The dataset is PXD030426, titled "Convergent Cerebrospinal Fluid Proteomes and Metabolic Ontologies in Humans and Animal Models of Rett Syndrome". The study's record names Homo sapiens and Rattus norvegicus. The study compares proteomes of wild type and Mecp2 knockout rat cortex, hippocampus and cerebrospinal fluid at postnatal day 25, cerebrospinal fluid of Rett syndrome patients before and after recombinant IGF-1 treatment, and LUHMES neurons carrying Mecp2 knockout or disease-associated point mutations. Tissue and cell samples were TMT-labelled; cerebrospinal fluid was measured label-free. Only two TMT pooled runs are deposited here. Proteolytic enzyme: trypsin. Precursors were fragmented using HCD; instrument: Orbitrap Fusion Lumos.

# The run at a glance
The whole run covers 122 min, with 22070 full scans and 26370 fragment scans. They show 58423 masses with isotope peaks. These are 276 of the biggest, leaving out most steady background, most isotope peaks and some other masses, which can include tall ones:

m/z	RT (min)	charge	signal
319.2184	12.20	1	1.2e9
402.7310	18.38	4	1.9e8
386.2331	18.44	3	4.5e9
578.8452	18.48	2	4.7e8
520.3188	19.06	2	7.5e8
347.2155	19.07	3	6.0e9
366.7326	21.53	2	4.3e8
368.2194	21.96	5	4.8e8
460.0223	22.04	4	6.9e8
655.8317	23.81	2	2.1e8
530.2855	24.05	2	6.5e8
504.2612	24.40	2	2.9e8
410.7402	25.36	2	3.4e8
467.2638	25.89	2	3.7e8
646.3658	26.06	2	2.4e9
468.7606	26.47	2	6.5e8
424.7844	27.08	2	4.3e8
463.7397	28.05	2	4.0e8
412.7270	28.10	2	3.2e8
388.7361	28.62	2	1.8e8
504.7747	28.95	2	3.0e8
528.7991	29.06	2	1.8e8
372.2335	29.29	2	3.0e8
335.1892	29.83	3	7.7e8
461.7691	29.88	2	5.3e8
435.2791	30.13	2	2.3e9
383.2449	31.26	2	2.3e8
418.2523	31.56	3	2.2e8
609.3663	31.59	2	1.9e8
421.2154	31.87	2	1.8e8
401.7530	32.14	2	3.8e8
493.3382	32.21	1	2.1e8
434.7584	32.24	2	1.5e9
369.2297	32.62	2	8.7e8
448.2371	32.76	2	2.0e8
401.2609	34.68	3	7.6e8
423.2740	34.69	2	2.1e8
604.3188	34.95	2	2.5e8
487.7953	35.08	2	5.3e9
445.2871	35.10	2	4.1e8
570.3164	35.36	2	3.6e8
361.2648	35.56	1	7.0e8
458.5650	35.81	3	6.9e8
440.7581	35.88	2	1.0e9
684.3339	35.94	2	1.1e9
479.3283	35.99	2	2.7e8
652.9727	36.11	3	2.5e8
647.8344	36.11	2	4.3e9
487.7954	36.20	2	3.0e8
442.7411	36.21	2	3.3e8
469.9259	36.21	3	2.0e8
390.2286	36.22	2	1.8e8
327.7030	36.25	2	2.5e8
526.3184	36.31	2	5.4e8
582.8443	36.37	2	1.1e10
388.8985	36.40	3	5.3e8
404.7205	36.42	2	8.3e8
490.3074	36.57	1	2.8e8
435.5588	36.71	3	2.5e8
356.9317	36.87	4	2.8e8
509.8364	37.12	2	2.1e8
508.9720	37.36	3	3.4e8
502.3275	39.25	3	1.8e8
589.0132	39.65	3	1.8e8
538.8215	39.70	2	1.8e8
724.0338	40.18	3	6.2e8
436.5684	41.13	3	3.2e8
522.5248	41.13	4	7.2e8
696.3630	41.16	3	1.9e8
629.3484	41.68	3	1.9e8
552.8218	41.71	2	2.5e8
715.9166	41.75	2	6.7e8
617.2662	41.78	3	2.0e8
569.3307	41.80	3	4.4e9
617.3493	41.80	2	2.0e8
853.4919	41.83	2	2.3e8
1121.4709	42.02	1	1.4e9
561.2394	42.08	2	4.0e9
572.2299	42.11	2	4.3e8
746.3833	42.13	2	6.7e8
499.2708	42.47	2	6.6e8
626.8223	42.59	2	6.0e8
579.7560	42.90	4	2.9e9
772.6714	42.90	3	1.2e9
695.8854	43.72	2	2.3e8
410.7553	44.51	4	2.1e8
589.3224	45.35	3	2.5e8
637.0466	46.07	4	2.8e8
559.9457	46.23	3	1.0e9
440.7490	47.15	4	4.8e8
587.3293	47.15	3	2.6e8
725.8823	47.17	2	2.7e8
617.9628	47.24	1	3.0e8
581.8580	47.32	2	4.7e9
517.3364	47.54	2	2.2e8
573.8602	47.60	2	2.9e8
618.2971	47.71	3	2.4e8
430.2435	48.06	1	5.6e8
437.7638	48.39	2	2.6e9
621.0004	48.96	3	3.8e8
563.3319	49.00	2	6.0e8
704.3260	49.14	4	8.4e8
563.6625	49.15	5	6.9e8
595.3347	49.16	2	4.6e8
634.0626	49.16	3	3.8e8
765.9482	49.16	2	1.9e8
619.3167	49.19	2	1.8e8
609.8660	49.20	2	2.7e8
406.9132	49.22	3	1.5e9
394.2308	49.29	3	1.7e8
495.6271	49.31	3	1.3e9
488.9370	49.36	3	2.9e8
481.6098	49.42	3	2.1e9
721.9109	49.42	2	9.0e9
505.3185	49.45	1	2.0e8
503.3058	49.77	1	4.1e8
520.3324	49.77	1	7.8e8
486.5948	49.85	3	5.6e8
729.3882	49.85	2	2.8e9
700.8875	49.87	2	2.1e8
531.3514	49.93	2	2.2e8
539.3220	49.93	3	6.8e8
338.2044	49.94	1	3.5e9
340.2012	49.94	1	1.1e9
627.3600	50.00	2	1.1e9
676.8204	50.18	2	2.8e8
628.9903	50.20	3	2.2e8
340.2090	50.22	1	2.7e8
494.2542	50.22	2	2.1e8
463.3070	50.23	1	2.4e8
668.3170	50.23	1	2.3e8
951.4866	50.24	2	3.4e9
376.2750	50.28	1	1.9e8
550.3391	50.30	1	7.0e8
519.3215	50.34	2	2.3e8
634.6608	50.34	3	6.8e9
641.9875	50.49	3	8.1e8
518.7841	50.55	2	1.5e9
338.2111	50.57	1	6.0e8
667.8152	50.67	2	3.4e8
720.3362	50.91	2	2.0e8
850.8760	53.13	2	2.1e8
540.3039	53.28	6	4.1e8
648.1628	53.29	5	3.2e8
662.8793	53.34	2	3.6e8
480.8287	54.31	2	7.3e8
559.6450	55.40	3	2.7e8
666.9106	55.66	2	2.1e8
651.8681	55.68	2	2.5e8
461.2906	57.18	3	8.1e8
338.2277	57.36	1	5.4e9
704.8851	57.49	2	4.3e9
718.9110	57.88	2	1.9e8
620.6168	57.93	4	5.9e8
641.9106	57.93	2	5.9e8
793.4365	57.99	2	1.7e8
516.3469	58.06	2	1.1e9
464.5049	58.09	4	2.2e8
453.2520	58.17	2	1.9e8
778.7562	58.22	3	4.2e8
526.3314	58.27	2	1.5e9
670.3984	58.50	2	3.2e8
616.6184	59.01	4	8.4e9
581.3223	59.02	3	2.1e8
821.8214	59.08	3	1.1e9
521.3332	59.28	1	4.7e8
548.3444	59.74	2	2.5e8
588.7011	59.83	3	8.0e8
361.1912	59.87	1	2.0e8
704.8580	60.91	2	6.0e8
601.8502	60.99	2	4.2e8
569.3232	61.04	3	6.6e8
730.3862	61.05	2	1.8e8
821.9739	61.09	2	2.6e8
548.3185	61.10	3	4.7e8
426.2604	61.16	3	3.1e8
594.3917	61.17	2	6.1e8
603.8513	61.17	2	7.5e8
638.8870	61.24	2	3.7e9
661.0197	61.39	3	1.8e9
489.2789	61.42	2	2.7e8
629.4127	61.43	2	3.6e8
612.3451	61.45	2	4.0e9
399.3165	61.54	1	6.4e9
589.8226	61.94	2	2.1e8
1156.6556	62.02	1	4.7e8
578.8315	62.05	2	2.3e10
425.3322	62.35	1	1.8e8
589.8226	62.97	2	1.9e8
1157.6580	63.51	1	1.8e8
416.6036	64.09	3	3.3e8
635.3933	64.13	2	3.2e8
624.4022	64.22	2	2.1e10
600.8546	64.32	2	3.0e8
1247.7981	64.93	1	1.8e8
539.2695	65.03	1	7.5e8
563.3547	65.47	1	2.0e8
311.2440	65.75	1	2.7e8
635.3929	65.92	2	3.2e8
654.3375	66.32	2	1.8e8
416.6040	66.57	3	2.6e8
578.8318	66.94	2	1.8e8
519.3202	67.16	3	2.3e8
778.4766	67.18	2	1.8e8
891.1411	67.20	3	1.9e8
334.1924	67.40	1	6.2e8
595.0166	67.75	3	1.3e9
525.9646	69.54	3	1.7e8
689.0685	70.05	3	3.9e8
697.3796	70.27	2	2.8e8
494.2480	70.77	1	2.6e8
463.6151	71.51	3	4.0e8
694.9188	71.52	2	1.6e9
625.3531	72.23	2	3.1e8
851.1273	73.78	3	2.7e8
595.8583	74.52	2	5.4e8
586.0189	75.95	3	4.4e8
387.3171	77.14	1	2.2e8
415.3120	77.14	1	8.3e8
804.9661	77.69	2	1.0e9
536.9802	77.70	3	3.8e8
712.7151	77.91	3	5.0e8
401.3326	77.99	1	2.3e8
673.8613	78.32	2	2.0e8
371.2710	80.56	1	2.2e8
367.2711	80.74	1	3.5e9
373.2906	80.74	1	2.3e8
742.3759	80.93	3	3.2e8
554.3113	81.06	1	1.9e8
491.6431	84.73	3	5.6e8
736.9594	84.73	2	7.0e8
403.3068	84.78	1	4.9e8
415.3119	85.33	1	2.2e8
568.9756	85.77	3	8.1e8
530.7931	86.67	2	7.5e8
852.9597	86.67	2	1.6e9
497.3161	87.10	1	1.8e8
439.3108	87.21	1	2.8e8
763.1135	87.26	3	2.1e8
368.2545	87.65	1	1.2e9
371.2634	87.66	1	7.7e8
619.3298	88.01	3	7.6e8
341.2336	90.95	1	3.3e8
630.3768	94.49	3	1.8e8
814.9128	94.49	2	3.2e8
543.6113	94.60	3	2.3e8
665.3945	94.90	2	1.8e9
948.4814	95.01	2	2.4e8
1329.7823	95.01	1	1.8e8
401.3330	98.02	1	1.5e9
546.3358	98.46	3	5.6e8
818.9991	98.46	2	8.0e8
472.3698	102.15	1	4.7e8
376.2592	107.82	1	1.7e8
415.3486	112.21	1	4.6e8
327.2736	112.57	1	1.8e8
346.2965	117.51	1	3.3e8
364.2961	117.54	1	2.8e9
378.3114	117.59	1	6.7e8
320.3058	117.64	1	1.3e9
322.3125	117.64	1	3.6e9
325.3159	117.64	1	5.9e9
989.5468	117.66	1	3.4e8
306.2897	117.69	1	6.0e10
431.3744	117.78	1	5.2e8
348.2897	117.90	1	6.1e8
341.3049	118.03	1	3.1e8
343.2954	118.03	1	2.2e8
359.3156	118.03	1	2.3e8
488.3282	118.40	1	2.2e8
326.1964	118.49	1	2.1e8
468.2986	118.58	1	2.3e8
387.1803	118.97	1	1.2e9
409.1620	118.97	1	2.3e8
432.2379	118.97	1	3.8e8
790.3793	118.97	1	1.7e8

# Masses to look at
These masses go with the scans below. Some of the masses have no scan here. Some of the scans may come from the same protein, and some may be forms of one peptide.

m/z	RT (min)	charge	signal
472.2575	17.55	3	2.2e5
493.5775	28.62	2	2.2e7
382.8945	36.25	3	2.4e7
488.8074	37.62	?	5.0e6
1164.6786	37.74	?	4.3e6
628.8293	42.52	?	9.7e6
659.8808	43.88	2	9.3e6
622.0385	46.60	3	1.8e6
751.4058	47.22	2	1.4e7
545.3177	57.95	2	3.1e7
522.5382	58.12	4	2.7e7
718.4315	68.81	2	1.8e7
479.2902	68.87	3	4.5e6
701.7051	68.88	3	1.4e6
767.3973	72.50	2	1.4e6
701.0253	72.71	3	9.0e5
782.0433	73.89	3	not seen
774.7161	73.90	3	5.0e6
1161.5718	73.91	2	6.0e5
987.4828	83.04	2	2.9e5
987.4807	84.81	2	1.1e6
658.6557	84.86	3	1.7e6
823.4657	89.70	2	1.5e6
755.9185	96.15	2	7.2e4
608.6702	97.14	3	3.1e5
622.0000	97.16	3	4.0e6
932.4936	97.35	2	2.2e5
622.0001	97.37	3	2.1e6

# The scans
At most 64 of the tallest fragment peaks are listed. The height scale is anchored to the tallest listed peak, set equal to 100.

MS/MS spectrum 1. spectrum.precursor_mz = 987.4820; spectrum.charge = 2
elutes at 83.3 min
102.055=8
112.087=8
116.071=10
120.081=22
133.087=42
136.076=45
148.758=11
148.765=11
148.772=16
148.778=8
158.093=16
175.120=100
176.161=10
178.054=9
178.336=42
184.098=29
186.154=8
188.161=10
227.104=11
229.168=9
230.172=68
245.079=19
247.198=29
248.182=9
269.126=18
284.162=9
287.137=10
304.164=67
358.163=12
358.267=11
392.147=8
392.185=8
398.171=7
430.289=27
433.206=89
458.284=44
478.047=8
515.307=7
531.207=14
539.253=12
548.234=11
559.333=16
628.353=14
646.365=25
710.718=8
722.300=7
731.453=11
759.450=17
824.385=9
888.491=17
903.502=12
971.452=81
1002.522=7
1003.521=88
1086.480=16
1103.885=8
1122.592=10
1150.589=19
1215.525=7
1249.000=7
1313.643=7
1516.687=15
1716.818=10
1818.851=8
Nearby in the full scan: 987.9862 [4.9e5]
Interpreted peaks: 102.06 = Imm-E; 112.09 = Imm-R-NH3; 120.08 = Imm-F; 136.08 = Imm-Y; 158.09 = y1-NH3; 175.12 = y1; 230.17 = tag ion; 245.08 = int. ED; 287.14 = y2-NH3; 304.16 = y2; 358.16 = int. LED; 392.15 = int. EDF; 392.19 = int. YLD; 430.29 = a1; 433.21 = y3; 458.28 = b1; 531.21 = y4-NH3; 539.25 = int. DFYL; 548.23 = y4; 559.33 = b2; 628.35 = b3-H2O; 646.37 = b3; 731.45 = a4; 759.45 = b4; 824.39 = y6; 888.49 = b5; 971.45 = y7; 1003.52 = b6; 1086.48 = y8; 1122.59 = a7; 1150.59 = b7; 1215.53 = y9; 1313.64 = b8; 1516.69 = y12
Match: [+229.1629]-K[+100.0160]TSLEDFYLDEER
Chance of being right: 90%
Protein: Pigment epithelium-derived factor (SERPINF1, P36955, Homo sapiens)

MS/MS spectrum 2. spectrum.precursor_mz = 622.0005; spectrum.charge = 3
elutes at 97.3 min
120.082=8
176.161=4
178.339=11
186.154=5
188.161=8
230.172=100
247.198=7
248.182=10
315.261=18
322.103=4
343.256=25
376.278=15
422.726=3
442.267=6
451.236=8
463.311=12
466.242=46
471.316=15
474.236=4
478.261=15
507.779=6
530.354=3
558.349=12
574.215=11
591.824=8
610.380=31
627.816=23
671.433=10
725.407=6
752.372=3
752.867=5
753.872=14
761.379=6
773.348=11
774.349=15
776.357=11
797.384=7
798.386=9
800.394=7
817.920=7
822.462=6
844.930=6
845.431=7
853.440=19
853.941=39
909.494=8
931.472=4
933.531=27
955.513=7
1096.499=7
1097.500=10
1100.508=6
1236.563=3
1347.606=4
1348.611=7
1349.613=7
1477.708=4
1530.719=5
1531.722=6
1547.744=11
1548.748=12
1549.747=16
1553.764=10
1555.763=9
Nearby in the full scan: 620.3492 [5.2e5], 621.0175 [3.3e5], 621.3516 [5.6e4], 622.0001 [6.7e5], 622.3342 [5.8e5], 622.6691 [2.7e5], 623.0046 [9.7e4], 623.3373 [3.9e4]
Interpreted peaks: 120.08 = Imm-F; 230.17 = tag ion; 315.26 = a1; 322.10 = int. SPD[+21.9819]; 343.26 = b1; 376.28 = y1; 422.73 = y5^2; 463.31 = y2; 466.24 = y6^2; 471.32 = b2; 530.35 = a3; 558.35 = b3; 610.38 = y3; 671.43 = b4; 752.37 = y11-H2O^2; 752.87 = y11-NH3^2; 761.38 = y11^2; 931.47 = y6; 933.53 = b6
Match: [+229.1629]-LQSLFDSPDFSK[+229.1629] and a sodium ion in place of a proton (+21.982 Da), position not fixed by the fragments
Chance of being right: 90%
Protein: Pigment epithelium-derived factor (SERPINF1, P36955, Homo sapiens)

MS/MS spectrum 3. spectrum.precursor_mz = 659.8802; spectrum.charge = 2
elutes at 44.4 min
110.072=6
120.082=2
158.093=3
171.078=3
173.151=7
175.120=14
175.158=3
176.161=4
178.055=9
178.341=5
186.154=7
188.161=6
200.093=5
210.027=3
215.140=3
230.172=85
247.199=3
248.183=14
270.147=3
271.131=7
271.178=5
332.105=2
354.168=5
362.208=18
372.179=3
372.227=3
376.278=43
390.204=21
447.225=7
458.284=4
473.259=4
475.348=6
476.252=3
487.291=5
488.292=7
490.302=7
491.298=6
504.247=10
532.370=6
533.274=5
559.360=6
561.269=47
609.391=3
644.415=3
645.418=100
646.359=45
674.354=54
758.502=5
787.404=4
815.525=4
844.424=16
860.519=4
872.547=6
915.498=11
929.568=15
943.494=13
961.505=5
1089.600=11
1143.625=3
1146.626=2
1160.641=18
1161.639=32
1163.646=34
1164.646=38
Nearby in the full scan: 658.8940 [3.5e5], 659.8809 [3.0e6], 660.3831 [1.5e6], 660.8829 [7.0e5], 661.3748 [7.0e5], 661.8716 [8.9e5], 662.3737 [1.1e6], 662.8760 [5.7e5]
Interpreted peaks: 171.08 = int. P[+15.9949]G; 230.17 = tag ion; 270.15 = int. P[+15.9949]GV; 362.21 = a1; 376.28 = y1; 390.20 = b1; 447.23 = b2; 475.35 = y2; 476.25 = a3; 504.25 = b3; 532.37 = y3; 533.27 = a4; 561.27 = b4; 645.42 = y4; 646.36 = a5; 674.35 = b5; 758.50 = y5; 787.40 = b6; 815.53 = y6; 844.42 = b7; 872.55 = y7; 915.50 = a8; 929.57 = y8; 943.49 = b8
Match: [+229.1629]-C[+57.0215]GGGLP[+15.9949]GVK[+229.1629]
Chance of being right: 90%
Protein: Brevican core protein (BCAN, Q96GW7, Homo sapiens)

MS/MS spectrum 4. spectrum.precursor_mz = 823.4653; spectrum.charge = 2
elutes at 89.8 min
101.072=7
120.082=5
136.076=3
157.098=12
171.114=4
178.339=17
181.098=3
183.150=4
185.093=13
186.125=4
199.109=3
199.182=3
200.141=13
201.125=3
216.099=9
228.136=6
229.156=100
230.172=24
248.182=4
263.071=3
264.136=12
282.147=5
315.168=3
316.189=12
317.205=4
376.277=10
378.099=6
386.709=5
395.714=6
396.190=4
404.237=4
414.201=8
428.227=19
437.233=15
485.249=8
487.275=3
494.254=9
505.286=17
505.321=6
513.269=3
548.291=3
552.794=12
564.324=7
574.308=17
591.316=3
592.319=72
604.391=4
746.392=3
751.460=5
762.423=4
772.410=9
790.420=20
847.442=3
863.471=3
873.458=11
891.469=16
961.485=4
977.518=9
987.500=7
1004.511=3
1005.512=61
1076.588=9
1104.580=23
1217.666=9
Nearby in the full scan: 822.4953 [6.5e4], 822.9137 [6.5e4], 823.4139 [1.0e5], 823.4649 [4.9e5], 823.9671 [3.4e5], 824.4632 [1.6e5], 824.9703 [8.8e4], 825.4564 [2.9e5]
Interpreted peaks: 157.10 = int. SP-CO; 171.11 = int. PT-CO; 181.10 = int. PT-H2O; 185.09 = int. SP; 199.11 = int. PT; 201.13 = int. LS; 216.10 = int. TN; 229.16 = y2; 230.17 = tag ion; 315.17 = int. TNV; 316.19 = y3; 317.21 = b1; 404.24 = b2; 414.20 = int. PTTN; 487.28 = b3-H2O; 505.29 = b3; 513.27 = int. PTTNV; 564.32 = a4; 574.31 = b4-H2O; 592.32 = b4; 762.42 = a6; 772.41 = b6-H2O; 790.42 = b6; 863.47 = a7; 873.46 = b7-H2O; 891.47 = b7; 977.52 = a8; 987.50 = b8-H2O; 1005.51 = b8; 1076.59 = a9; 1104.58 = b9; 1217.67 = b10
Match: [+229.1629]-SSTSPTTNVLLSPL
Chance of being right: 99%
Protein: Pigment epithelium-derived factor (SERPINF1, P36955, Homo sapiens)

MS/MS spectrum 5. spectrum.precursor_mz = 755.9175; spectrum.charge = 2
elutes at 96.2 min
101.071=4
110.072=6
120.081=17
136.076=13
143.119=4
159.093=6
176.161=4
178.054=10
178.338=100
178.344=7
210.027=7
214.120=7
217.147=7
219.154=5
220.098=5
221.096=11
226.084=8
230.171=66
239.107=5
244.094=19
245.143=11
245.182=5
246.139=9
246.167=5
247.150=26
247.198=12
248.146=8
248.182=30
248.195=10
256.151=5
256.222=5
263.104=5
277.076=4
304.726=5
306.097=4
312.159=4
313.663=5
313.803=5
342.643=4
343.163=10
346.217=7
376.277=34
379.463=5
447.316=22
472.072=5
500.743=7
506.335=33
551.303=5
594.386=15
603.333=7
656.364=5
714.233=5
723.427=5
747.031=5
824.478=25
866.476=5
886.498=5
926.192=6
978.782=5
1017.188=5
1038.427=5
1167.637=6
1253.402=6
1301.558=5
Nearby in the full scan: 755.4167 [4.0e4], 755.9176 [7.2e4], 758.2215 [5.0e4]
Interpreted peaks: nothing assigned
Match: no confident match

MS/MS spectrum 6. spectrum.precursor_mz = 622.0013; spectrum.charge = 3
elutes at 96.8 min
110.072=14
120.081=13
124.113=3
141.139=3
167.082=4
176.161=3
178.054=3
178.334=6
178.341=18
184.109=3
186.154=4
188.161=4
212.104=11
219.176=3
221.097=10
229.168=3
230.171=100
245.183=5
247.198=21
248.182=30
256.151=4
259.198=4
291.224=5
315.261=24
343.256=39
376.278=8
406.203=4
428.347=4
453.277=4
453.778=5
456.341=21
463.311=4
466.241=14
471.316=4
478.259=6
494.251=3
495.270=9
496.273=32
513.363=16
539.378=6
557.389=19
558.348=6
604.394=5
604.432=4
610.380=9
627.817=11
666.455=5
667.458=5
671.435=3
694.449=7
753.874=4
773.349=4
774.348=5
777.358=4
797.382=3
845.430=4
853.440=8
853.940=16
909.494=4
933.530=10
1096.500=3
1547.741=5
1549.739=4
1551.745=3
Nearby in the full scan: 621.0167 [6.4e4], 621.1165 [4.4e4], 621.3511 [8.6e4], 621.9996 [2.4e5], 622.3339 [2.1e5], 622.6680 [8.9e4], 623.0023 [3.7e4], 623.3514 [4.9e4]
Same precursor as scan 2 and at about the same time. Recurring here: that scan's b2, b3, b4, b6, y1, y2, y3 and y6^2.
Interpreted peaks: 120.08 = Imm-F; 230.17 = tag ion; 315.26 = a1; 343.26 = b1; 376.28 = y1; 463.31 = y2; 466.24 = y6^2; 471.32 = b2; 558.35 = b3; 610.38 = y3; 671.44 = b4; 933.53 = b6
Match: [+229.1629]-LQSLFDSPDFSK[+229.1629] + a sodium ion in place of a proton (+21.982 Da) (site open)
Chance of being right: 90%
Protein: Pigment epithelium-derived factor (SERPINF1, P36955, Homo sapiens)

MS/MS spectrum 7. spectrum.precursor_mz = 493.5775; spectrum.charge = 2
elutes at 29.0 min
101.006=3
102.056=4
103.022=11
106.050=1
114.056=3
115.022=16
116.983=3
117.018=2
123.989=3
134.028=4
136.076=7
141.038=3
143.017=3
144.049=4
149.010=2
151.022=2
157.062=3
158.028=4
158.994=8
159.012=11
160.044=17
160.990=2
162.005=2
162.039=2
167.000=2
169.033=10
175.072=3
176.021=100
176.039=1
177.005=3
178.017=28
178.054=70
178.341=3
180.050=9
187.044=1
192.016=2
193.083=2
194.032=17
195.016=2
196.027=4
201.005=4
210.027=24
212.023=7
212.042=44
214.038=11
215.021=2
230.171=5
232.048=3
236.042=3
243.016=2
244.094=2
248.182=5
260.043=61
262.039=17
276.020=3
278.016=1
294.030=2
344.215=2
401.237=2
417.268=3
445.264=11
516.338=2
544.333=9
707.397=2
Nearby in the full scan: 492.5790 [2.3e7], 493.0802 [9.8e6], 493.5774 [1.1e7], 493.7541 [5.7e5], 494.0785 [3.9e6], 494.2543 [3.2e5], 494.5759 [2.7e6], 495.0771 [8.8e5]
Interpreted peaks: nothing assigned
Match: not identified

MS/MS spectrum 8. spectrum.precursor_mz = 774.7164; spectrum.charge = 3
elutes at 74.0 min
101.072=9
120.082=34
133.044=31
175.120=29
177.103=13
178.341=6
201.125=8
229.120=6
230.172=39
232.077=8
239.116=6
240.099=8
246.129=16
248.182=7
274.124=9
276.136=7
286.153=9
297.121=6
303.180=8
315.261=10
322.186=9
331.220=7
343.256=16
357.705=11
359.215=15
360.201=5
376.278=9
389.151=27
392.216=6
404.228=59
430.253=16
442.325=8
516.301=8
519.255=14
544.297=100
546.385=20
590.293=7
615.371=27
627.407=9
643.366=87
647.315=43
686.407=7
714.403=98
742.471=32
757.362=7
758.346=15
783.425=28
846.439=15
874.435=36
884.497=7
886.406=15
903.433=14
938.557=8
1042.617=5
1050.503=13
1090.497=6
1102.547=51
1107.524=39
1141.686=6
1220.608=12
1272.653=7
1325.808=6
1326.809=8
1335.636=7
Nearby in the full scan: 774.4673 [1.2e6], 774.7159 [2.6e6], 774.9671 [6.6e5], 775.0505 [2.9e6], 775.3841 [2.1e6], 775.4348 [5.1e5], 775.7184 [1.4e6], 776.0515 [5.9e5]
Interpreted peaks: 101.07 = Imm-Q; 120.08 = Imm-F; 133.04 = Imm-C(cam); 175.12 = y1; 201.13 = int. LD-CO; 229.12 = int. LD; 230.17 = tag ion; 232.08 = int. AC[+57.0215]; 246.13 = int. C[+57.0215]L-CO; 274.12 = int. C[+57.0215]L; 276.14 = int. FQ; 286.15 = y2-NH3; 303.18 = y2; 331.22 = a1; 359.22 = b1; 389.15 = int. C[+57.0215]LD; 404.23 = y3; 430.25 = b2; 516.30 = a3; 519.26 = y4; 544.30 = b3; 590.29 = y5; 615.37 = a4; 643.37 = b4; 647.32 = y6; 686.41 = a5; 714.40 = b5; 757.36 = y7-H2O; 758.35 = y7-NH3; 846.44 = a6; 874.44 = b6; 886.41 = y8-NH3; 903.43 = y8; 1050.50 = y9; 1090.50 = y10-NH3; 1102.55 = b8; 1107.52 = y10; 1220.61 = y11; 1272.65 = b10; 1335.64 = y12
Match: [+229.1629]-EANVAC[+57.0215]LDLGFQQGADTQR
Chance of being right: 99%
Protein: Complement factor I (CFI, P05156, Homo sapiens)

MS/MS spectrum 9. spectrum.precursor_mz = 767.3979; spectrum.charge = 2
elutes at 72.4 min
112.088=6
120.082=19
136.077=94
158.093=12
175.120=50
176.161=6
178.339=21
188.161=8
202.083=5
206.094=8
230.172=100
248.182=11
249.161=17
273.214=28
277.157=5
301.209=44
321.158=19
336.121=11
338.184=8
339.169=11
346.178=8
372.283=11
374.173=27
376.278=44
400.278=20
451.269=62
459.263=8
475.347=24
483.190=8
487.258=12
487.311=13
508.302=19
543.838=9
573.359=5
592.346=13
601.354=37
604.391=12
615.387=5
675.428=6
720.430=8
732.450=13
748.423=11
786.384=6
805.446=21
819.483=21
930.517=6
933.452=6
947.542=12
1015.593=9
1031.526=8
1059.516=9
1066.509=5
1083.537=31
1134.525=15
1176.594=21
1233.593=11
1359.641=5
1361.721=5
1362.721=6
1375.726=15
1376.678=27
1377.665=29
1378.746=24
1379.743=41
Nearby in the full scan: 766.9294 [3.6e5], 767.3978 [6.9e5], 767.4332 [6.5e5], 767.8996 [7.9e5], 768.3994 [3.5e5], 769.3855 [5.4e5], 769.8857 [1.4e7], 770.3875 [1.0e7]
Interpreted peaks: 112.09 = Imm-R-NH3; 120.08 = Imm-F; 136.08 = Imm-Y; 158.09 = y1-NH3; 175.12 = y1; 202.08 = int. SN; 230.17 = tag ion; 249.16 = int. LY-CO; 273.21 = a1; 277.16 = int. LY; 301.21 = b1; 321.16 = y2-NH3; 336.12 = int. GYD; 338.18 = y2; 372.28 = a2; 400.28 = b2; 451.27 = y3; 483.19 = int. FGYD; 487.31 = b3; 573.36 = a4; 601.35 = b4; 720.43 = a5; 748.42 = b5; 786.38 = y6; 805.45 = b6; 933.45 = y7; 1066.51 = b8-NH3; 1083.54 = b8; 1134.53 = y9; 1233.59 = y10
Match: [+229.1629]-AVSNFGYDLYR
Chance of being right: 99%
Protein: Pigment epithelium-derived factor (SERPINF1, P36955, Homo sapiens)

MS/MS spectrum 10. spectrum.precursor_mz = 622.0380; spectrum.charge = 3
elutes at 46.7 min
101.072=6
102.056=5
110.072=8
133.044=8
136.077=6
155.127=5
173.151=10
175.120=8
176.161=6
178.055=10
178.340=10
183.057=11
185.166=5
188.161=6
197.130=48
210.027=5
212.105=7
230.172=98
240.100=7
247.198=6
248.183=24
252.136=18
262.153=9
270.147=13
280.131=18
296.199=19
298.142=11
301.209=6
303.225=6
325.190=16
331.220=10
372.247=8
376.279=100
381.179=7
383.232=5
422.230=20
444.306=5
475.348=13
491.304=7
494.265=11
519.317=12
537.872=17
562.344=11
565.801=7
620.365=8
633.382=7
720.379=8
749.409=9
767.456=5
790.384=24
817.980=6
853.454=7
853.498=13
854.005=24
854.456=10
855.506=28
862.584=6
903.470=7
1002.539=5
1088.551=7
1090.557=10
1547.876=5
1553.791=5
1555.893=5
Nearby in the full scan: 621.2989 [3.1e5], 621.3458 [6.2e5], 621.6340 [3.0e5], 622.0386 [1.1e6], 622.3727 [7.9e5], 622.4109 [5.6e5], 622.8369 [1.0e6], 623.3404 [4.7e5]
Interpreted peaks: 101.07 = Imm-Q; 102.06 = Imm-E; 230.17 = tag ion; 303.23 = a1; 331.22 = b1; 376.28 = y1; 537.87 = y5^2; 767.46 = y9^2; 790.38 = b5; 862.58 = y3; 903.47 = b6; 1002.54 = b7
Match: [+229.1629]-TSQEDLVEK[+229.1629]K[+229.1629]
Chance of being right: 98%
Protein: Complement factor I (CFI, P05156, Homo sapiens)

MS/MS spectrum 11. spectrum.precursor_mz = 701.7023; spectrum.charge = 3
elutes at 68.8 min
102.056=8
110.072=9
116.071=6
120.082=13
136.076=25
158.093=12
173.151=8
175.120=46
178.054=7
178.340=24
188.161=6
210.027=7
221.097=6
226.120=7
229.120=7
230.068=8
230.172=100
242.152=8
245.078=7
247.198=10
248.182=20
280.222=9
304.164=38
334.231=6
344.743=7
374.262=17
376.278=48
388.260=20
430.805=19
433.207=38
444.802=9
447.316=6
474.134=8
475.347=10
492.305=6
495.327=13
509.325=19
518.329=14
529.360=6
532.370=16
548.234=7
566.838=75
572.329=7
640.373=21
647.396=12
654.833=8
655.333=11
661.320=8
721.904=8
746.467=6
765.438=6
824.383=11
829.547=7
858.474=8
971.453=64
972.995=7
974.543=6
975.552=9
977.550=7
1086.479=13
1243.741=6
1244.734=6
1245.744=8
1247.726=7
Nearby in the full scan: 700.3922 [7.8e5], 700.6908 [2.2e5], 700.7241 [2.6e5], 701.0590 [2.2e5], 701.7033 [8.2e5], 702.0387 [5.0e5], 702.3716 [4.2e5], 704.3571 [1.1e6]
Relative to scan 1, this peptide measures about 129.14 Da heavier. Shared peaks include scan 1's y1, y2, y3, y4, y6, y7 and y8.
Interpreted peaks: 102.06 = Imm-E; 120.08 = Imm-F; 136.08 = Imm-Y; 158.09 = y1-NH3; 175.12 = y1; 229.12 = int. LD; 230.17 = tag ion; 245.08 = int. ED; 304.16 = y2; 344.74 = b2^2; 388.26 = b3^2; 433.21 = y3; 444.80 = b4^2; 509.33 = b5^2; 548.23 = y4; 566.84 = b6^2; 640.37 = b7^2; 661.32 = y5; 721.90 = b8^2; 824.38 = y6; 971.45 = y7; 1086.48 = y8
Match: [+229.1629]-K[+229.1629]TSLEDFYLDEER
Chance of being right: 99%
Protein: Pigment epithelium-derived factor (SERPINF1, P36955, Homo sapiens)

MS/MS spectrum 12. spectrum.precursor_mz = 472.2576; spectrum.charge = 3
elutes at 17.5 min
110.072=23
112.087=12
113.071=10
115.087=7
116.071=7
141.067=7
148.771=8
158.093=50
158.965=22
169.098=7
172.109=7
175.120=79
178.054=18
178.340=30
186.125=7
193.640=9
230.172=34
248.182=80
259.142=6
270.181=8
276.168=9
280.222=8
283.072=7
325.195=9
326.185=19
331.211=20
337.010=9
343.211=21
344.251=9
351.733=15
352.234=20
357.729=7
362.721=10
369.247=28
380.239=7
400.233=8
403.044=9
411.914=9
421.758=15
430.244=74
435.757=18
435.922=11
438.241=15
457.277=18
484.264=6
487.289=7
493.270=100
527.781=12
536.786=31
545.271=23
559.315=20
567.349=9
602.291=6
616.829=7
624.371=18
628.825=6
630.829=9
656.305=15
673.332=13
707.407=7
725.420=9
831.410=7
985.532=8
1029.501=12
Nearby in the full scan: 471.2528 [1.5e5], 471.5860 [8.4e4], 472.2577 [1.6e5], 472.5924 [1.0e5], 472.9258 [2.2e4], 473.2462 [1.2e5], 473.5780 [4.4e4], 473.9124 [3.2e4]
Interpreted peaks: 112.09 = Imm-R-NH3; 158.09 = y1-NH3; 169.10 = int. PA; 172.11 = y3^2; 175.12 = y1; 193.64 = b1^2; 230.17 = tag ion; 326.19 = y3-NH3; 343.21 = y3; 362.72 = b5-H2O^2; 430.24 = y4; 435.76 = b6^2; 484.26 = b7-H2O^2; 493.27 = b7^2; 527.78 = b8-H2O^2; 536.79 = b8^2; 545.27 = y5; 567.35 = b3-NH3; 624.37 = b4-NH3; 656.31 = y6-NH3; 673.33 = y6; 725.42 = b5-NH3; 985.53 = b7; 1029.50 = y10
Match: [+229.1629]-RPTGTQDSPAR
Chance of being right: 99%
Protein: Collagen alpha-2(XI) chain (COL11A2, P13942, Homo sapiens)

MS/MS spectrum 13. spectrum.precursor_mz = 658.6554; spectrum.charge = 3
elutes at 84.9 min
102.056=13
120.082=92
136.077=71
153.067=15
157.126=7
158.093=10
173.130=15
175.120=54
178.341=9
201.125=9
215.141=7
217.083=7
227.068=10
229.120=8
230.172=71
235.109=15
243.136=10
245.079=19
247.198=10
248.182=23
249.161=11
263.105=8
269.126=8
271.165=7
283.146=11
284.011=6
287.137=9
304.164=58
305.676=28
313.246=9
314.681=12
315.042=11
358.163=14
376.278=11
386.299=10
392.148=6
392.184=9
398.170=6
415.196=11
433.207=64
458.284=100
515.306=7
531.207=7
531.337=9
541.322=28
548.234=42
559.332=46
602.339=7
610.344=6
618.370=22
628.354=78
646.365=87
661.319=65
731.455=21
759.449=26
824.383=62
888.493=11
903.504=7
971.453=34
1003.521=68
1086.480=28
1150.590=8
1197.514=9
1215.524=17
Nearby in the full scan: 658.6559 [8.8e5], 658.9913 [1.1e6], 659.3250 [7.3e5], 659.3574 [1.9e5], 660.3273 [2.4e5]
Same neutral mass as scan 1, at another charge, but 2 min later. Shared peaks include that scan's y1, y2, y3, y4, y6, y7, y8 and y9.
Interpreted peaks: 102.06 = Imm-E; 120.08 = Imm-F; 136.08 = Imm-Y; 158.09 = y1-NH3; 173.13 = int. SL-CO; 175.12 = y1; 201.13 = int. SL; 215.14 = int. LE-CO; 217.08 = int. ED-CO; 227.07 = int. ED-H2O; 229.12 = int. LD; 230.17 = tag ion; 235.11 = int. DF-CO; 243.14 = int. LE; 245.08 = int. ED; 263.11 = int. DF; 271.17 = b2-H2O^2; 287.14 = y2-NH3; 304.16 = y2; 314.68 = b3-H2O^2; 358.16 = int. LED; 392.15 = int. EDF; 392.18 = int. YLD; 415.20 = y3-H2O; 433.21 = y3; 458.28 = b1; 531.21 = y4-NH3; 531.34 = a2; 541.32 = b2-H2O; 548.23 = y4; 559.33 = b2; 618.37 = a3; 628.35 = b3-H2O; 646.37 = b3; 661.32 = y5; 731.46 = a4; 759.45 = b4; 824.38 = y6; 888.49 = b5; 971.45 = y7; 1003.52 = b6; 1086.48 = y8; 1150.59 = b7; 1197.51 = y9-H2O; 1215.52 = y9
Match: [+229.1629]-K[+100.0160]TSLEDFYLDEER
Chance of being right: 90%
Protein: Pigment epithelium-derived factor (SERPINF1, P36955, Homo sapiens)

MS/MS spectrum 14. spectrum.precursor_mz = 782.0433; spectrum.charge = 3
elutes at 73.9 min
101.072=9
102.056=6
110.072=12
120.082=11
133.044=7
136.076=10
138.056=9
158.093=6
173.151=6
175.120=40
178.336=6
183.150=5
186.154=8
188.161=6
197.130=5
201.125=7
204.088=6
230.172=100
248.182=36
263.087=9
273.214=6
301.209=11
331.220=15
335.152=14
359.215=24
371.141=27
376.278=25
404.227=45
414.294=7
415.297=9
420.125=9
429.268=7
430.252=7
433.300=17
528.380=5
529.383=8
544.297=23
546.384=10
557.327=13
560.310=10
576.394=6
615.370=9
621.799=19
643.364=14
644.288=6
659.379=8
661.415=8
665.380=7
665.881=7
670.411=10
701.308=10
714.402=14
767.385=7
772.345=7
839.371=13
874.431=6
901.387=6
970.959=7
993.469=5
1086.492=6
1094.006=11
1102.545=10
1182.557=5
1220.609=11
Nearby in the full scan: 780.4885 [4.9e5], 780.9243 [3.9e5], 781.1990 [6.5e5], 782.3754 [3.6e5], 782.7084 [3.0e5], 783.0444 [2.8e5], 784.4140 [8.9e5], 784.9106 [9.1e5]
Compared with scan 8, this peptide measures about 21.98 Da heavier. Recurring here: that scan's b2, b3, b4, b5, b6, b8, y1 and y3.
Interpreted peaks: 101.07 = Imm-Q; 102.06 = Imm-E; 120.08 = Imm-F; 133.04 = Imm-C(cam); 158.09 = y1-NH3; 175.12 = y1; 230.17 = tag ion; 331.22 = a1; 335.15 = y6^2; 359.22 = b1; 404.23 = y3; 430.25 = b2; 544.30 = b3; 615.37 = a4; 621.80 = y11^2; 643.36 = b4; 714.40 = b5; 874.43 = b6; 993.47 = y18^2; 1102.55 = b8
Match: [+229.1629]-EANVAC[+57.0215]LDLGFQQGADTQR with a sodium ion in place of a proton (+21.982 Da) (unlocalised)
Chance of being right: 90%
Protein: Complement factor I (CFI, P05156, Homo sapiens)

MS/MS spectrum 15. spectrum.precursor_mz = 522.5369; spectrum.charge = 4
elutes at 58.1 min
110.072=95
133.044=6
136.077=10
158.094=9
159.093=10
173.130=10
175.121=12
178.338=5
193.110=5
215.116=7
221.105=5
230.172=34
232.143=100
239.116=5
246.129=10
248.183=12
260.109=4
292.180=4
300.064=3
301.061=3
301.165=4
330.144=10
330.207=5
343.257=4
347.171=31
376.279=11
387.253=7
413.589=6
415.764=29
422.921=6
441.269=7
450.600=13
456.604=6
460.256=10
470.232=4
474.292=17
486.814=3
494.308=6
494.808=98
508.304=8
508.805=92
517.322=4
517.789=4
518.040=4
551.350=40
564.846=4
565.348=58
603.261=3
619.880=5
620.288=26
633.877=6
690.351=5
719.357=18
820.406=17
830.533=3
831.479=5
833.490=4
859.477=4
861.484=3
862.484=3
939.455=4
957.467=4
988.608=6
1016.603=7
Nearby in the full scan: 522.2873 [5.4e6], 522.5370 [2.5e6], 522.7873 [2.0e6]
Interpreted peaks: 110.07 = Imm-H; 133.04 = Imm-C(cam); 158.09 = y1-NH3; 159.09 = Imm-W; 175.12 = y1; 215.12 = y2-NH3; 221.11 = int. HT-H2O; 230.17 = tag ion; 232.14 = y2; 239.12 = int. HT; 260.11 = int. VC[+57.0215]; 330.14 = y3-NH3; 347.17 = y3; 387.25 = b3^2; 415.76 = b4^2; 422.92 = b7^3; 456.60 = b8^3; 460.26 = y4; 470.23 = y8-H2O^2; 508.81 = b5^2; 517.79 = precursor-H2O^4; 518.04 = precursor-NH3^4; 565.35 = b6^2; 603.26 = y5-NH3; 620.29 = y5; 633.88 = b7^2; 719.36 = y6; 820.41 = y7; 861.48 = b11-H2O^2; 939.46 = y8-H2O; 957.47 = y8; 988.61 = a5; 1016.60 = b5
Match: [+229.1629]-GK[+229.1629]EGWIHTVC[+57.0215]IN[+0.9840]GR isolated at M+1
Chance of being right: 90%
Protein: Complement factor H (CFH, P08603, Homo sapiens)

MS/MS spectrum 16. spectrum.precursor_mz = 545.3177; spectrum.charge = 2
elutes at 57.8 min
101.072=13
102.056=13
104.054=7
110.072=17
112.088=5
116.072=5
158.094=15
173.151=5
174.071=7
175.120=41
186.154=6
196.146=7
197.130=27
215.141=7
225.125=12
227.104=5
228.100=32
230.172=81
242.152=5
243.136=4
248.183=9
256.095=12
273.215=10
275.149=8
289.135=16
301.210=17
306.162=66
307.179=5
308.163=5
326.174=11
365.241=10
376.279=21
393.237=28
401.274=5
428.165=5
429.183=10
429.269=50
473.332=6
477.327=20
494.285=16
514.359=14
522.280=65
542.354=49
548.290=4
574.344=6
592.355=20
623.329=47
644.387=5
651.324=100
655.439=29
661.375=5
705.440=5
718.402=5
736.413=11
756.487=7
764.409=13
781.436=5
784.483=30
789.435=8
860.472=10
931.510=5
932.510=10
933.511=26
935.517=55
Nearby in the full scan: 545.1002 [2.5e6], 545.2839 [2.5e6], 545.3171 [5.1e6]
Interpreted peaks: 101.07 = Imm-Q; 102.06 = Imm-E; 104.05 = Imm-M; 112.09 = Imm-R-NH3; 158.09 = y1-NH3; 175.12 = y1; 230.17 = tag ion; 273.22 = a1; 289.14 = y2-NH3; 301.21 = b1; 306.16 = y2; 401.27 = a2; 429.27 = b2; 514.36 = a3; 542.35 = b3; 548.29 = y4; 655.44 = b4; 661.38 = y5; 756.49 = a5; 784.48 = b5; 789.44 = y6
Match: [+229.1629]-AQILEMR
Chance of being right: 50%
Runners-up: [+229.1629]-AQLLEMR, probability 50%
The I/L forms fit the peaks equally well.
Protein: Kinesin-like protein KIF13B (KIF13B, Q9NQT8, Homo sapiens) (or a close relative)

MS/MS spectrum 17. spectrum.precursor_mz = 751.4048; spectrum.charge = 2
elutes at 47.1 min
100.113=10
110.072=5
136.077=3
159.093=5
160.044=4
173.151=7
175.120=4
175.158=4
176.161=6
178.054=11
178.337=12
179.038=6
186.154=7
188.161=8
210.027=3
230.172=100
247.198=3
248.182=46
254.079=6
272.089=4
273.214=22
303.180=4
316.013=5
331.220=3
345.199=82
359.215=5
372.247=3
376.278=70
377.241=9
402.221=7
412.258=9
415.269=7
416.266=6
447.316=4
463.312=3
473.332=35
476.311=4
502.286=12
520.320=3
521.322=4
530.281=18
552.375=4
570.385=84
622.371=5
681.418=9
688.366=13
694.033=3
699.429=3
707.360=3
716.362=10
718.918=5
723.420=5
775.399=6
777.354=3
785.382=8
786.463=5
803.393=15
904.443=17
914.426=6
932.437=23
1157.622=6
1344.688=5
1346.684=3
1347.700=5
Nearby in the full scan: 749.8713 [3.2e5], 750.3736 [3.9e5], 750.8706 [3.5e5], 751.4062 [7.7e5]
Interpreted peaks: 159.09 = Imm-W; 230.17 = tag ion; 345.20 = b1; 376.28 = y1; 402.22 = b2; 473.33 = y2; 502.29 = a3; 530.28 = b3; 552.38 = y3-H2O; 570.39 = y3; 681.42 = y4-H2O; 688.37 = a4; 699.43 = y4; 716.36 = b4; 775.40 = a5; 785.38 = b5-H2O; 786.46 = y5; 803.39 = b5; 904.44 = a6; 914.43 = b6-H2O; 932.44 = b6; 1157.62 = y8
Match: [+229.1629]-N[+0.9840]GQWSEPPK[+229.1629]
Chance of being right: 99%
Protein: Complement factor H (CFH, P08603, Homo sapiens) (or a close relative)

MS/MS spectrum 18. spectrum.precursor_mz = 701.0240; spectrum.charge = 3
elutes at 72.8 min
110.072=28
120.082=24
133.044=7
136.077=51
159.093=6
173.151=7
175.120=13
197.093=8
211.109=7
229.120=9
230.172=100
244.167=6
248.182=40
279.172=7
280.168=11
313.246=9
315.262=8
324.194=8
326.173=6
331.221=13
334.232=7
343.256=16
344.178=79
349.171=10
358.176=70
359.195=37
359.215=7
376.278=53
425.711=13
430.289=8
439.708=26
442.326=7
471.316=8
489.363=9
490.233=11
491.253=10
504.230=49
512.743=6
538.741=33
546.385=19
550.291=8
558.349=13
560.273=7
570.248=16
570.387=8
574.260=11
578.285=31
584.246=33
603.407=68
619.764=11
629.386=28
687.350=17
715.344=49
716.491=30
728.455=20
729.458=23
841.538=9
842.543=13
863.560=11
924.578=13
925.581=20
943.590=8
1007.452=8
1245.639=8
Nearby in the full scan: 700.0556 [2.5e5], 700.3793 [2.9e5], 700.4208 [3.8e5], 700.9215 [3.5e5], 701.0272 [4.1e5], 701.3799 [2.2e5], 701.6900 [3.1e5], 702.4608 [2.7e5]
Interpreted peaks: 110.07 = Imm-H; 120.08 = Imm-F; 133.04 = Imm-C(cam); 136.08 = Imm-Y; 230.17 = tag ion; 331.22 = b1; 349.17 = b4-H2O^2; 358.18 = b4^2; 376.28 = y1; 439.71 = b5^2; 489.36 = y2; 491.25 = b2; 504.23 = b6^2; 546.39 = y3; 550.29 = a3; 560.27 = b3-H2O; 578.29 = b3; 584.25 = b7^2; 603.41 = y4; 619.76 = b8^2; 687.35 = a4; 715.34 = b4; 716.49 = y5; 863.56 = y6; 1007.45 = b6
Match: [+229.1629]-TC[+57.0215]SHYEC[+57.0215]AFLGGLK[+229.1629]
Chance of being right: 99%
Protein: Ecto-ADP-ribosyltransferase 3 (ART3, Q13508, Homo sapiens)

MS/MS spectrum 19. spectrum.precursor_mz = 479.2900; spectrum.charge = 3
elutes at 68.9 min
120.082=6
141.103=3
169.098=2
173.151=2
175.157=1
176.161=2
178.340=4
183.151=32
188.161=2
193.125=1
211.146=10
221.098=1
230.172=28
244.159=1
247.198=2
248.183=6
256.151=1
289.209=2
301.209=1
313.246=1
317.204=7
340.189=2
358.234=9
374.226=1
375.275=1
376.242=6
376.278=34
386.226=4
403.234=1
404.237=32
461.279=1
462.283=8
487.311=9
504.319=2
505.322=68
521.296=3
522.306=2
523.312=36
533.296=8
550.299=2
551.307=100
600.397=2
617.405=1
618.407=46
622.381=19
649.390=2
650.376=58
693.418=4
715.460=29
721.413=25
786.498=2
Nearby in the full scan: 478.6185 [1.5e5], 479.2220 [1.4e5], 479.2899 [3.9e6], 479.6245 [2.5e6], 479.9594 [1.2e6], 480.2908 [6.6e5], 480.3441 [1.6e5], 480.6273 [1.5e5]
Interpreted peaks: 120.08 = Imm-F; 141.10 = int. AP-CO; 169.10 = int. AP; 183.15 = int. PL-CO; 211.15 = int. PL; 230.17 = tag ion; 244.16 = y2-H2O^2; 289.21 = a1; 317.20 = b1; 340.19 = int. PLE; 358.23 = y4^2; 376.24 = a2; 376.28 = y1; 386.23 = b2-H2O; 404.24 = b2; 487.31 = y2-H2O; 505.32 = y2; 523.31 = a3; 533.30 = b3-H2O; 551.31 = b3; 600.40 = y3-H2O; 618.41 = y3; 622.38 = a4; 650.38 = b4; 693.42 = a5; 715.46 = y4; 721.41 = b5; 786.50 = y5
Match: [+229.1629]-SSFVAPLEK[+229.1629]
Chance of being right: 99%
Protein: Pigment epithelium-derived factor (SERPINF1, P36955, Homo sapiens)

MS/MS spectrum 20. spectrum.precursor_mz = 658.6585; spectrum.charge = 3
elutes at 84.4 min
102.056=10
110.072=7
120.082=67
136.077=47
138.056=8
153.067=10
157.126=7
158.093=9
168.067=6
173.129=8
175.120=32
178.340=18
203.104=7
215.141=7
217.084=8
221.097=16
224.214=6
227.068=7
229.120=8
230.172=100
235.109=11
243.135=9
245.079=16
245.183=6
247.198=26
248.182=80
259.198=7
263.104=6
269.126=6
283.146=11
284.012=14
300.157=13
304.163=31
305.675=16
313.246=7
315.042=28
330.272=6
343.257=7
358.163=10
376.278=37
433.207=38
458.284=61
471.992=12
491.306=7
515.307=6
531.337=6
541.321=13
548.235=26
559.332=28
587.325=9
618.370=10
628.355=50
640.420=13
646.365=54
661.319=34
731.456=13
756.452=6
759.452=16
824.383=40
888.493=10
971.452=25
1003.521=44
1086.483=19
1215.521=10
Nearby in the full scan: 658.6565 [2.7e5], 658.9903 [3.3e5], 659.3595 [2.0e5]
The same neutral mass as scan 1, at another charge. Shared peaks include scan 1's y1, y2, y3, y4, y6, y7, y8 and y9.
Interpreted peaks: 102.06 = Imm-E; 120.08 = Imm-F; 136.08 = Imm-Y; 158.09 = y1-NH3; 175.12 = y1; 215.14 = int. LE-CO; 217.08 = int. ED-CO; 227.07 = int. ED-H2O; 229.12 = int. LD; 230.17 = tag ion; 235.11 = int. DF-CO; 243.14 = int. LE; 245.08 = int. ED; 263.10 = int. DF; 304.16 = y2; 358.16 = int. LED; 433.21 = y3; 458.28 = b1; 531.34 = a2; 541.32 = b2-H2O; 548.24 = y4; 559.33 = b2; 618.37 = a3; 628.36 = b3-H2O; 646.37 = b3; 661.32 = y5; 731.46 = a4; 759.45 = b4; 824.38 = y6; 888.49 = b5; 971.45 = y7; 1003.52 = b6; 1086.48 = y8; 1215.52 = y9
Match: [+229.1629]-K[+100.0160]TSLEDFYLDEER
Chance of being right: 90%
Protein: Pigment epithelium-derived factor (SERPINF1, P36955, Homo sapiens)

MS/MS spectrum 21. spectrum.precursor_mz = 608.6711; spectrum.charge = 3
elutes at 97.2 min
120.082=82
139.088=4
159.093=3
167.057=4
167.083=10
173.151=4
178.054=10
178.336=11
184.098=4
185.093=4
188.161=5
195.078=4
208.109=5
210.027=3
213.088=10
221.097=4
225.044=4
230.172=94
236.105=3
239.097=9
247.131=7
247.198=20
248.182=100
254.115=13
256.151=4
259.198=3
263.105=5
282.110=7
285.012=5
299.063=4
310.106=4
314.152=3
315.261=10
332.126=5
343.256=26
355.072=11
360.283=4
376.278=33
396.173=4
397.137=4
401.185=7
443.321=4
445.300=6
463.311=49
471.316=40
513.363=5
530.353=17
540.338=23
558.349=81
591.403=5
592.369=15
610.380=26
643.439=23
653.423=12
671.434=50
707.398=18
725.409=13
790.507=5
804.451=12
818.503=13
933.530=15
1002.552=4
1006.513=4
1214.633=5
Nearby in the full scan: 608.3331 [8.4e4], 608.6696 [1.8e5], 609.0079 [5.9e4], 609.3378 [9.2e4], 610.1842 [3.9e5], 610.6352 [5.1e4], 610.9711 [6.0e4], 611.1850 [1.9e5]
Compared with scan 2, the neutral mass is about 39.99 Da lighter. Recurring here: that scan's b1, b2, b3, b4, b6, y1, y2 and y3.
Interpreted peaks: 120.08 = Imm-F; 167.08 = int. PD[-18.0106]-CO; 185.09 = int. SP; 195.08 = int. PD[-18.0106]; 230.17 = tag ion; 263.11 = int. FD; 282.11 = int. SPD[-18.0106]; 315.26 = a1; 332.13 = int. D[-18.0106]FS; 343.26 = b1; 376.28 = y1; 397.14 = int. DSPD[-18.0106]; 443.32 = a2; 445.30 = y2-H2O; 463.31 = y2; 471.32 = b2; 530.35 = a3; 540.34 = b3-H2O; 558.35 = b3; 592.37 = y3-H2O; 610.38 = y3; 643.44 = a4; 653.42 = b4-H2O; 671.43 = b4; 707.40 = y4; 790.51 = a5; 804.45 = y5; 818.50 = b5; 933.53 = b6; 1002.55 = b7-H2O; 1006.51 = y7; 1214.63 = b9
Match: [+229.1629]-LQSLFDSPD[-18.0106]FSK[+229.1629]
Chance of being right: 55%
Runners-up: [+229.1629]-LQSLFDS[-18.0106]PDFSK[+229.1629], probability 30%
Too few site-determining ions to place the modification firmly.
Protein: Pigment epithelium-derived factor (SERPINF1, P36955, Homo sapiens)

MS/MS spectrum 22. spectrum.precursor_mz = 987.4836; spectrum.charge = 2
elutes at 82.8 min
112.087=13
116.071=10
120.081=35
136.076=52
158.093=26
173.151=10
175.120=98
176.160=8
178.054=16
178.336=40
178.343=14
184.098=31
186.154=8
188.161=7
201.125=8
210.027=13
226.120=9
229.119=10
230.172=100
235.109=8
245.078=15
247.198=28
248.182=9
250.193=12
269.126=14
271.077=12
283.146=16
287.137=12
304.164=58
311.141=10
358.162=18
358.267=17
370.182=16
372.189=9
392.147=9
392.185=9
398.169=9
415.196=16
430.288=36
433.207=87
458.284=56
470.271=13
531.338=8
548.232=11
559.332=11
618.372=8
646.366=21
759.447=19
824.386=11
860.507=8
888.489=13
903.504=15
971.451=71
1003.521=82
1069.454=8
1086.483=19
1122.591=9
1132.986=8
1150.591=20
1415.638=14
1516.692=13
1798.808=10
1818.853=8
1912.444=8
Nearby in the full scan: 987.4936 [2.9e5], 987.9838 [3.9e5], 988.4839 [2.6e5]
Same neutral mass as scan 20, in a different charge state, but 2 min earlier. The peaks in common include that scan's b6, y1, y2, y3, y4, y6, y7 and y8.
Interpreted peaks: 112.09 = Imm-R-NH3; 120.08 = Imm-F; 136.08 = Imm-Y; 158.09 = y1-NH3; 175.12 = y1; 201.13 = int. SL; 229.12 = int. LD; 230.17 = tag ion; 245.08 = int. ED; 283.15 = int. FY-CO; 287.14 = y2-NH3; 304.16 = y2; 311.14 = int. FY; 358.16 = int. LED; 392.15 = int. EDF; 392.19 = int. YLD; 415.20 = y3-H2O; 430.29 = a1; 433.21 = y3; 458.28 = b1; 531.34 = a2; 548.23 = y4; 559.33 = b2; 618.37 = a3; 646.37 = b3; 759.45 = b4; 824.39 = y6; 888.49 = b5; 971.45 = y7; 1003.52 = b6; 1069.45 = y8-NH3; 1086.48 = y8; 1122.59 = a7; 1150.59 = b7; 1415.64 = y11; 1516.69 = y12
Match: [+229.1629]-K[+100.0160]TSLEDFYLDEER
Chance of being right: 90%
Protein: Pigment epithelium-derived factor (SERPINF1, P36955, Homo sapiens)

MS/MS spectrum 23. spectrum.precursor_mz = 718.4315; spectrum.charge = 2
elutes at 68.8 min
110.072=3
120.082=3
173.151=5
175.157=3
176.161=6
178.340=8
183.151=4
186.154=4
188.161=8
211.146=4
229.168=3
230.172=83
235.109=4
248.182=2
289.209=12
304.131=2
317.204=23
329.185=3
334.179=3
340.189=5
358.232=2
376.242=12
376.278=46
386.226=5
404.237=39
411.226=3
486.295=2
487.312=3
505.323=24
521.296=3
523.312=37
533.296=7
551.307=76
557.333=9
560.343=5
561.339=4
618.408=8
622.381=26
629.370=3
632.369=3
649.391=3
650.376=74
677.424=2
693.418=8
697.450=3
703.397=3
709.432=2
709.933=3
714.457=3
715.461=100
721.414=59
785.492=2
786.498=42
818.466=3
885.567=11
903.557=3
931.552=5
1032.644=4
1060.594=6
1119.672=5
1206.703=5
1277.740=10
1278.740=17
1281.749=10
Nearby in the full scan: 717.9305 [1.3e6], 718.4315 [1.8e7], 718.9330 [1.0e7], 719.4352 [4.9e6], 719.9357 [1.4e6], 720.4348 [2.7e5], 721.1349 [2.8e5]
The same neutral mass as scan 19, in a different charge state and at about the same time. Recurring here: scan 19's b4, b5, y1, y2, y3, y4, y4^2 and y5.
Interpreted peaks: 120.08 = Imm-F; 183.15 = int. PL-CO; 211.15 = int. PL; 230.17 = tag ion; 235.11 = int. SF; 289.21 = a1; 317.20 = b1; 334.18 = int. SFV; 340.19 = int. PLE; 358.23 = y4^2; 376.24 = a2; 376.28 = y1; 386.23 = b2-H2O; 404.24 = b2; 411.23 = int. APLE; 487.31 = y2-H2O; 505.32 = y2; 523.31 = a3; 533.30 = b3-H2O; 551.31 = b3; 560.34 = y8^2; 618.41 = y3; 622.38 = a4; 632.37 = b4-H2O; 650.38 = b4; 693.42 = a5; 697.45 = y4-H2O; 703.40 = b5-H2O; 709.43 = precursor-H2O^2; 709.93 = precursor-H2O^2 iso1; 715.46 = y4; 721.41 = b5; 786.50 = y5; 818.47 = b6; 885.57 = y6; 903.56 = a7; 931.55 = b7; 1032.64 = y7; 1060.59 = b8; 1119.67 = y8
Match: [+229.1629]-SSFVAPLEK[+229.1629]
Chance of being right: 99%
Protein: Pigment epithelium-derived factor (SERPINF1, P36955, Homo sapiens)

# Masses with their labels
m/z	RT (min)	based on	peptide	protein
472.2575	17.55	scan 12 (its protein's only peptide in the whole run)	[+229.1629]-RPTGTQDSPAR	COL11A2 (rests on one peptide)
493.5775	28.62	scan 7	not assigned	-
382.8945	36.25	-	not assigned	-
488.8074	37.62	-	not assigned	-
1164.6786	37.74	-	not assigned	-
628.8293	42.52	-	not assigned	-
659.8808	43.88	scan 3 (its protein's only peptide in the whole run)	[+229.1629]-C[+57.0215]GGGLP[+15.9949]GVK[+229.1629]	BCAN (rests on one peptide)
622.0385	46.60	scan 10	[+229.1629]-TSQEDLVEK[+229.1629]K[+229.1629]	CFI
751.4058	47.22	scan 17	[+229.1629]-N[+0.9840]GQWSEPPK[+229.1629]	CFH (or a close relative)
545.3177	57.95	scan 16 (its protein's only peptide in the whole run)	[+229.1629]-AQILEMR (I or L uncertain)	KIF13B (or a close relative) (rests on one peptide)
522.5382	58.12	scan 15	[+229.1629]-GK[+229.1629]EGWIHTVC[+57.0215]IN[+0.9840]GR isolated at M+1	CFH
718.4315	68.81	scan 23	[+229.1629]-SSFVAPLEK[+229.1629]	SERPINF1
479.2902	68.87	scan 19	[+229.1629]-SSFVAPLEK[+229.1629]	SERPINF1
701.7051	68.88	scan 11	[+229.1629]-K[+229.1629]TSLEDFYLDEER	SERPINF1
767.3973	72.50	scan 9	[+229.1629]-AVSNFGYDLYR	SERPINF1
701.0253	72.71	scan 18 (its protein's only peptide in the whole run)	[+229.1629]-TC[+57.0215]SHYEC[+57.0215]AFLGGLK[+229.1629]	ART3 (rests on one peptide)
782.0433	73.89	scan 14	[+229.1629]-EANVAC[+57.0215]LDLGFQQGADTQR + a sodium ion in place of a proton (+21.982 Da) (site open)	CFI
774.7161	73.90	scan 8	[+229.1629]-EANVAC[+57.0215]LDLGFQQGADTQR	CFI
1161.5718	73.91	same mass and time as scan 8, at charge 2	[+229.1629]-EANVAC[+57.0215]LDLGFQQGADTQR	CFI
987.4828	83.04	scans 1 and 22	[+229.1629]-K[+100.0160]TSLEDFYLDEER	SERPINF1
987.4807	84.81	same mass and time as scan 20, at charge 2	[+229.1629]-K[+100.0160]TSLEDFYLDEER	SERPINF1
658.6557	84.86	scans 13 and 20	[+229.1629]-K[+100.0160]TSLEDFYLDEER	SERPINF1
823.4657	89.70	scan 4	[+229.1629]-SSTSPTTNVLLSPL	SERPINF1
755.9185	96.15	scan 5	not assigned	-
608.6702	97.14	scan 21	[+229.1629]-LQSLFDSPD[-18.0106]FSK[+229.1629] (site uncertain)	SERPINF1
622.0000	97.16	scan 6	[+229.1629]-LQSLFDSPDFSK[+229.1629] + a sodium ion in place of a proton (+21.982 Da) (site open)	SERPINF1
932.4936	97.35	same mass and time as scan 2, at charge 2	[+229.1629]-LQSLFDSPDFSK[+229.1629], carrying a sodium ion in place of a proton (+21.982 Da) at an undetermined site	SERPINF1
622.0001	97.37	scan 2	[+229.1629]-LQSLFDSPDFSK[+229.1629] and a sodium ion in place of a proton (+21.982 Da), position not fixed by the fragments	SERPINF1

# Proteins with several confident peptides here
- Scans 1, 2, 4, 6, 9, 11, 13, 19, 20, 21, 22 and 23: 5 peptides of Pigment epithelium-derived factor (SERPINF1, P36955, Homo sapiens). These scans cover residues 57-67, 70-83, 152-160, 225-237 and 334-345 of its 418 residues.
- Scans 8, 10 and 14: 2 peptides of Complement factor I (CFI, P05156, Homo sapiens). These scans cover residues 23-32 and 149-167 of its 583 residues.
- Scans 15 and 17: 2 peptides of Complement factor H (CFH, P08603, Homo sapiens). These scans cover residues 783-796 and 1154-1162 of its 1231 residues. 1 of the peptides could also come from a close relative.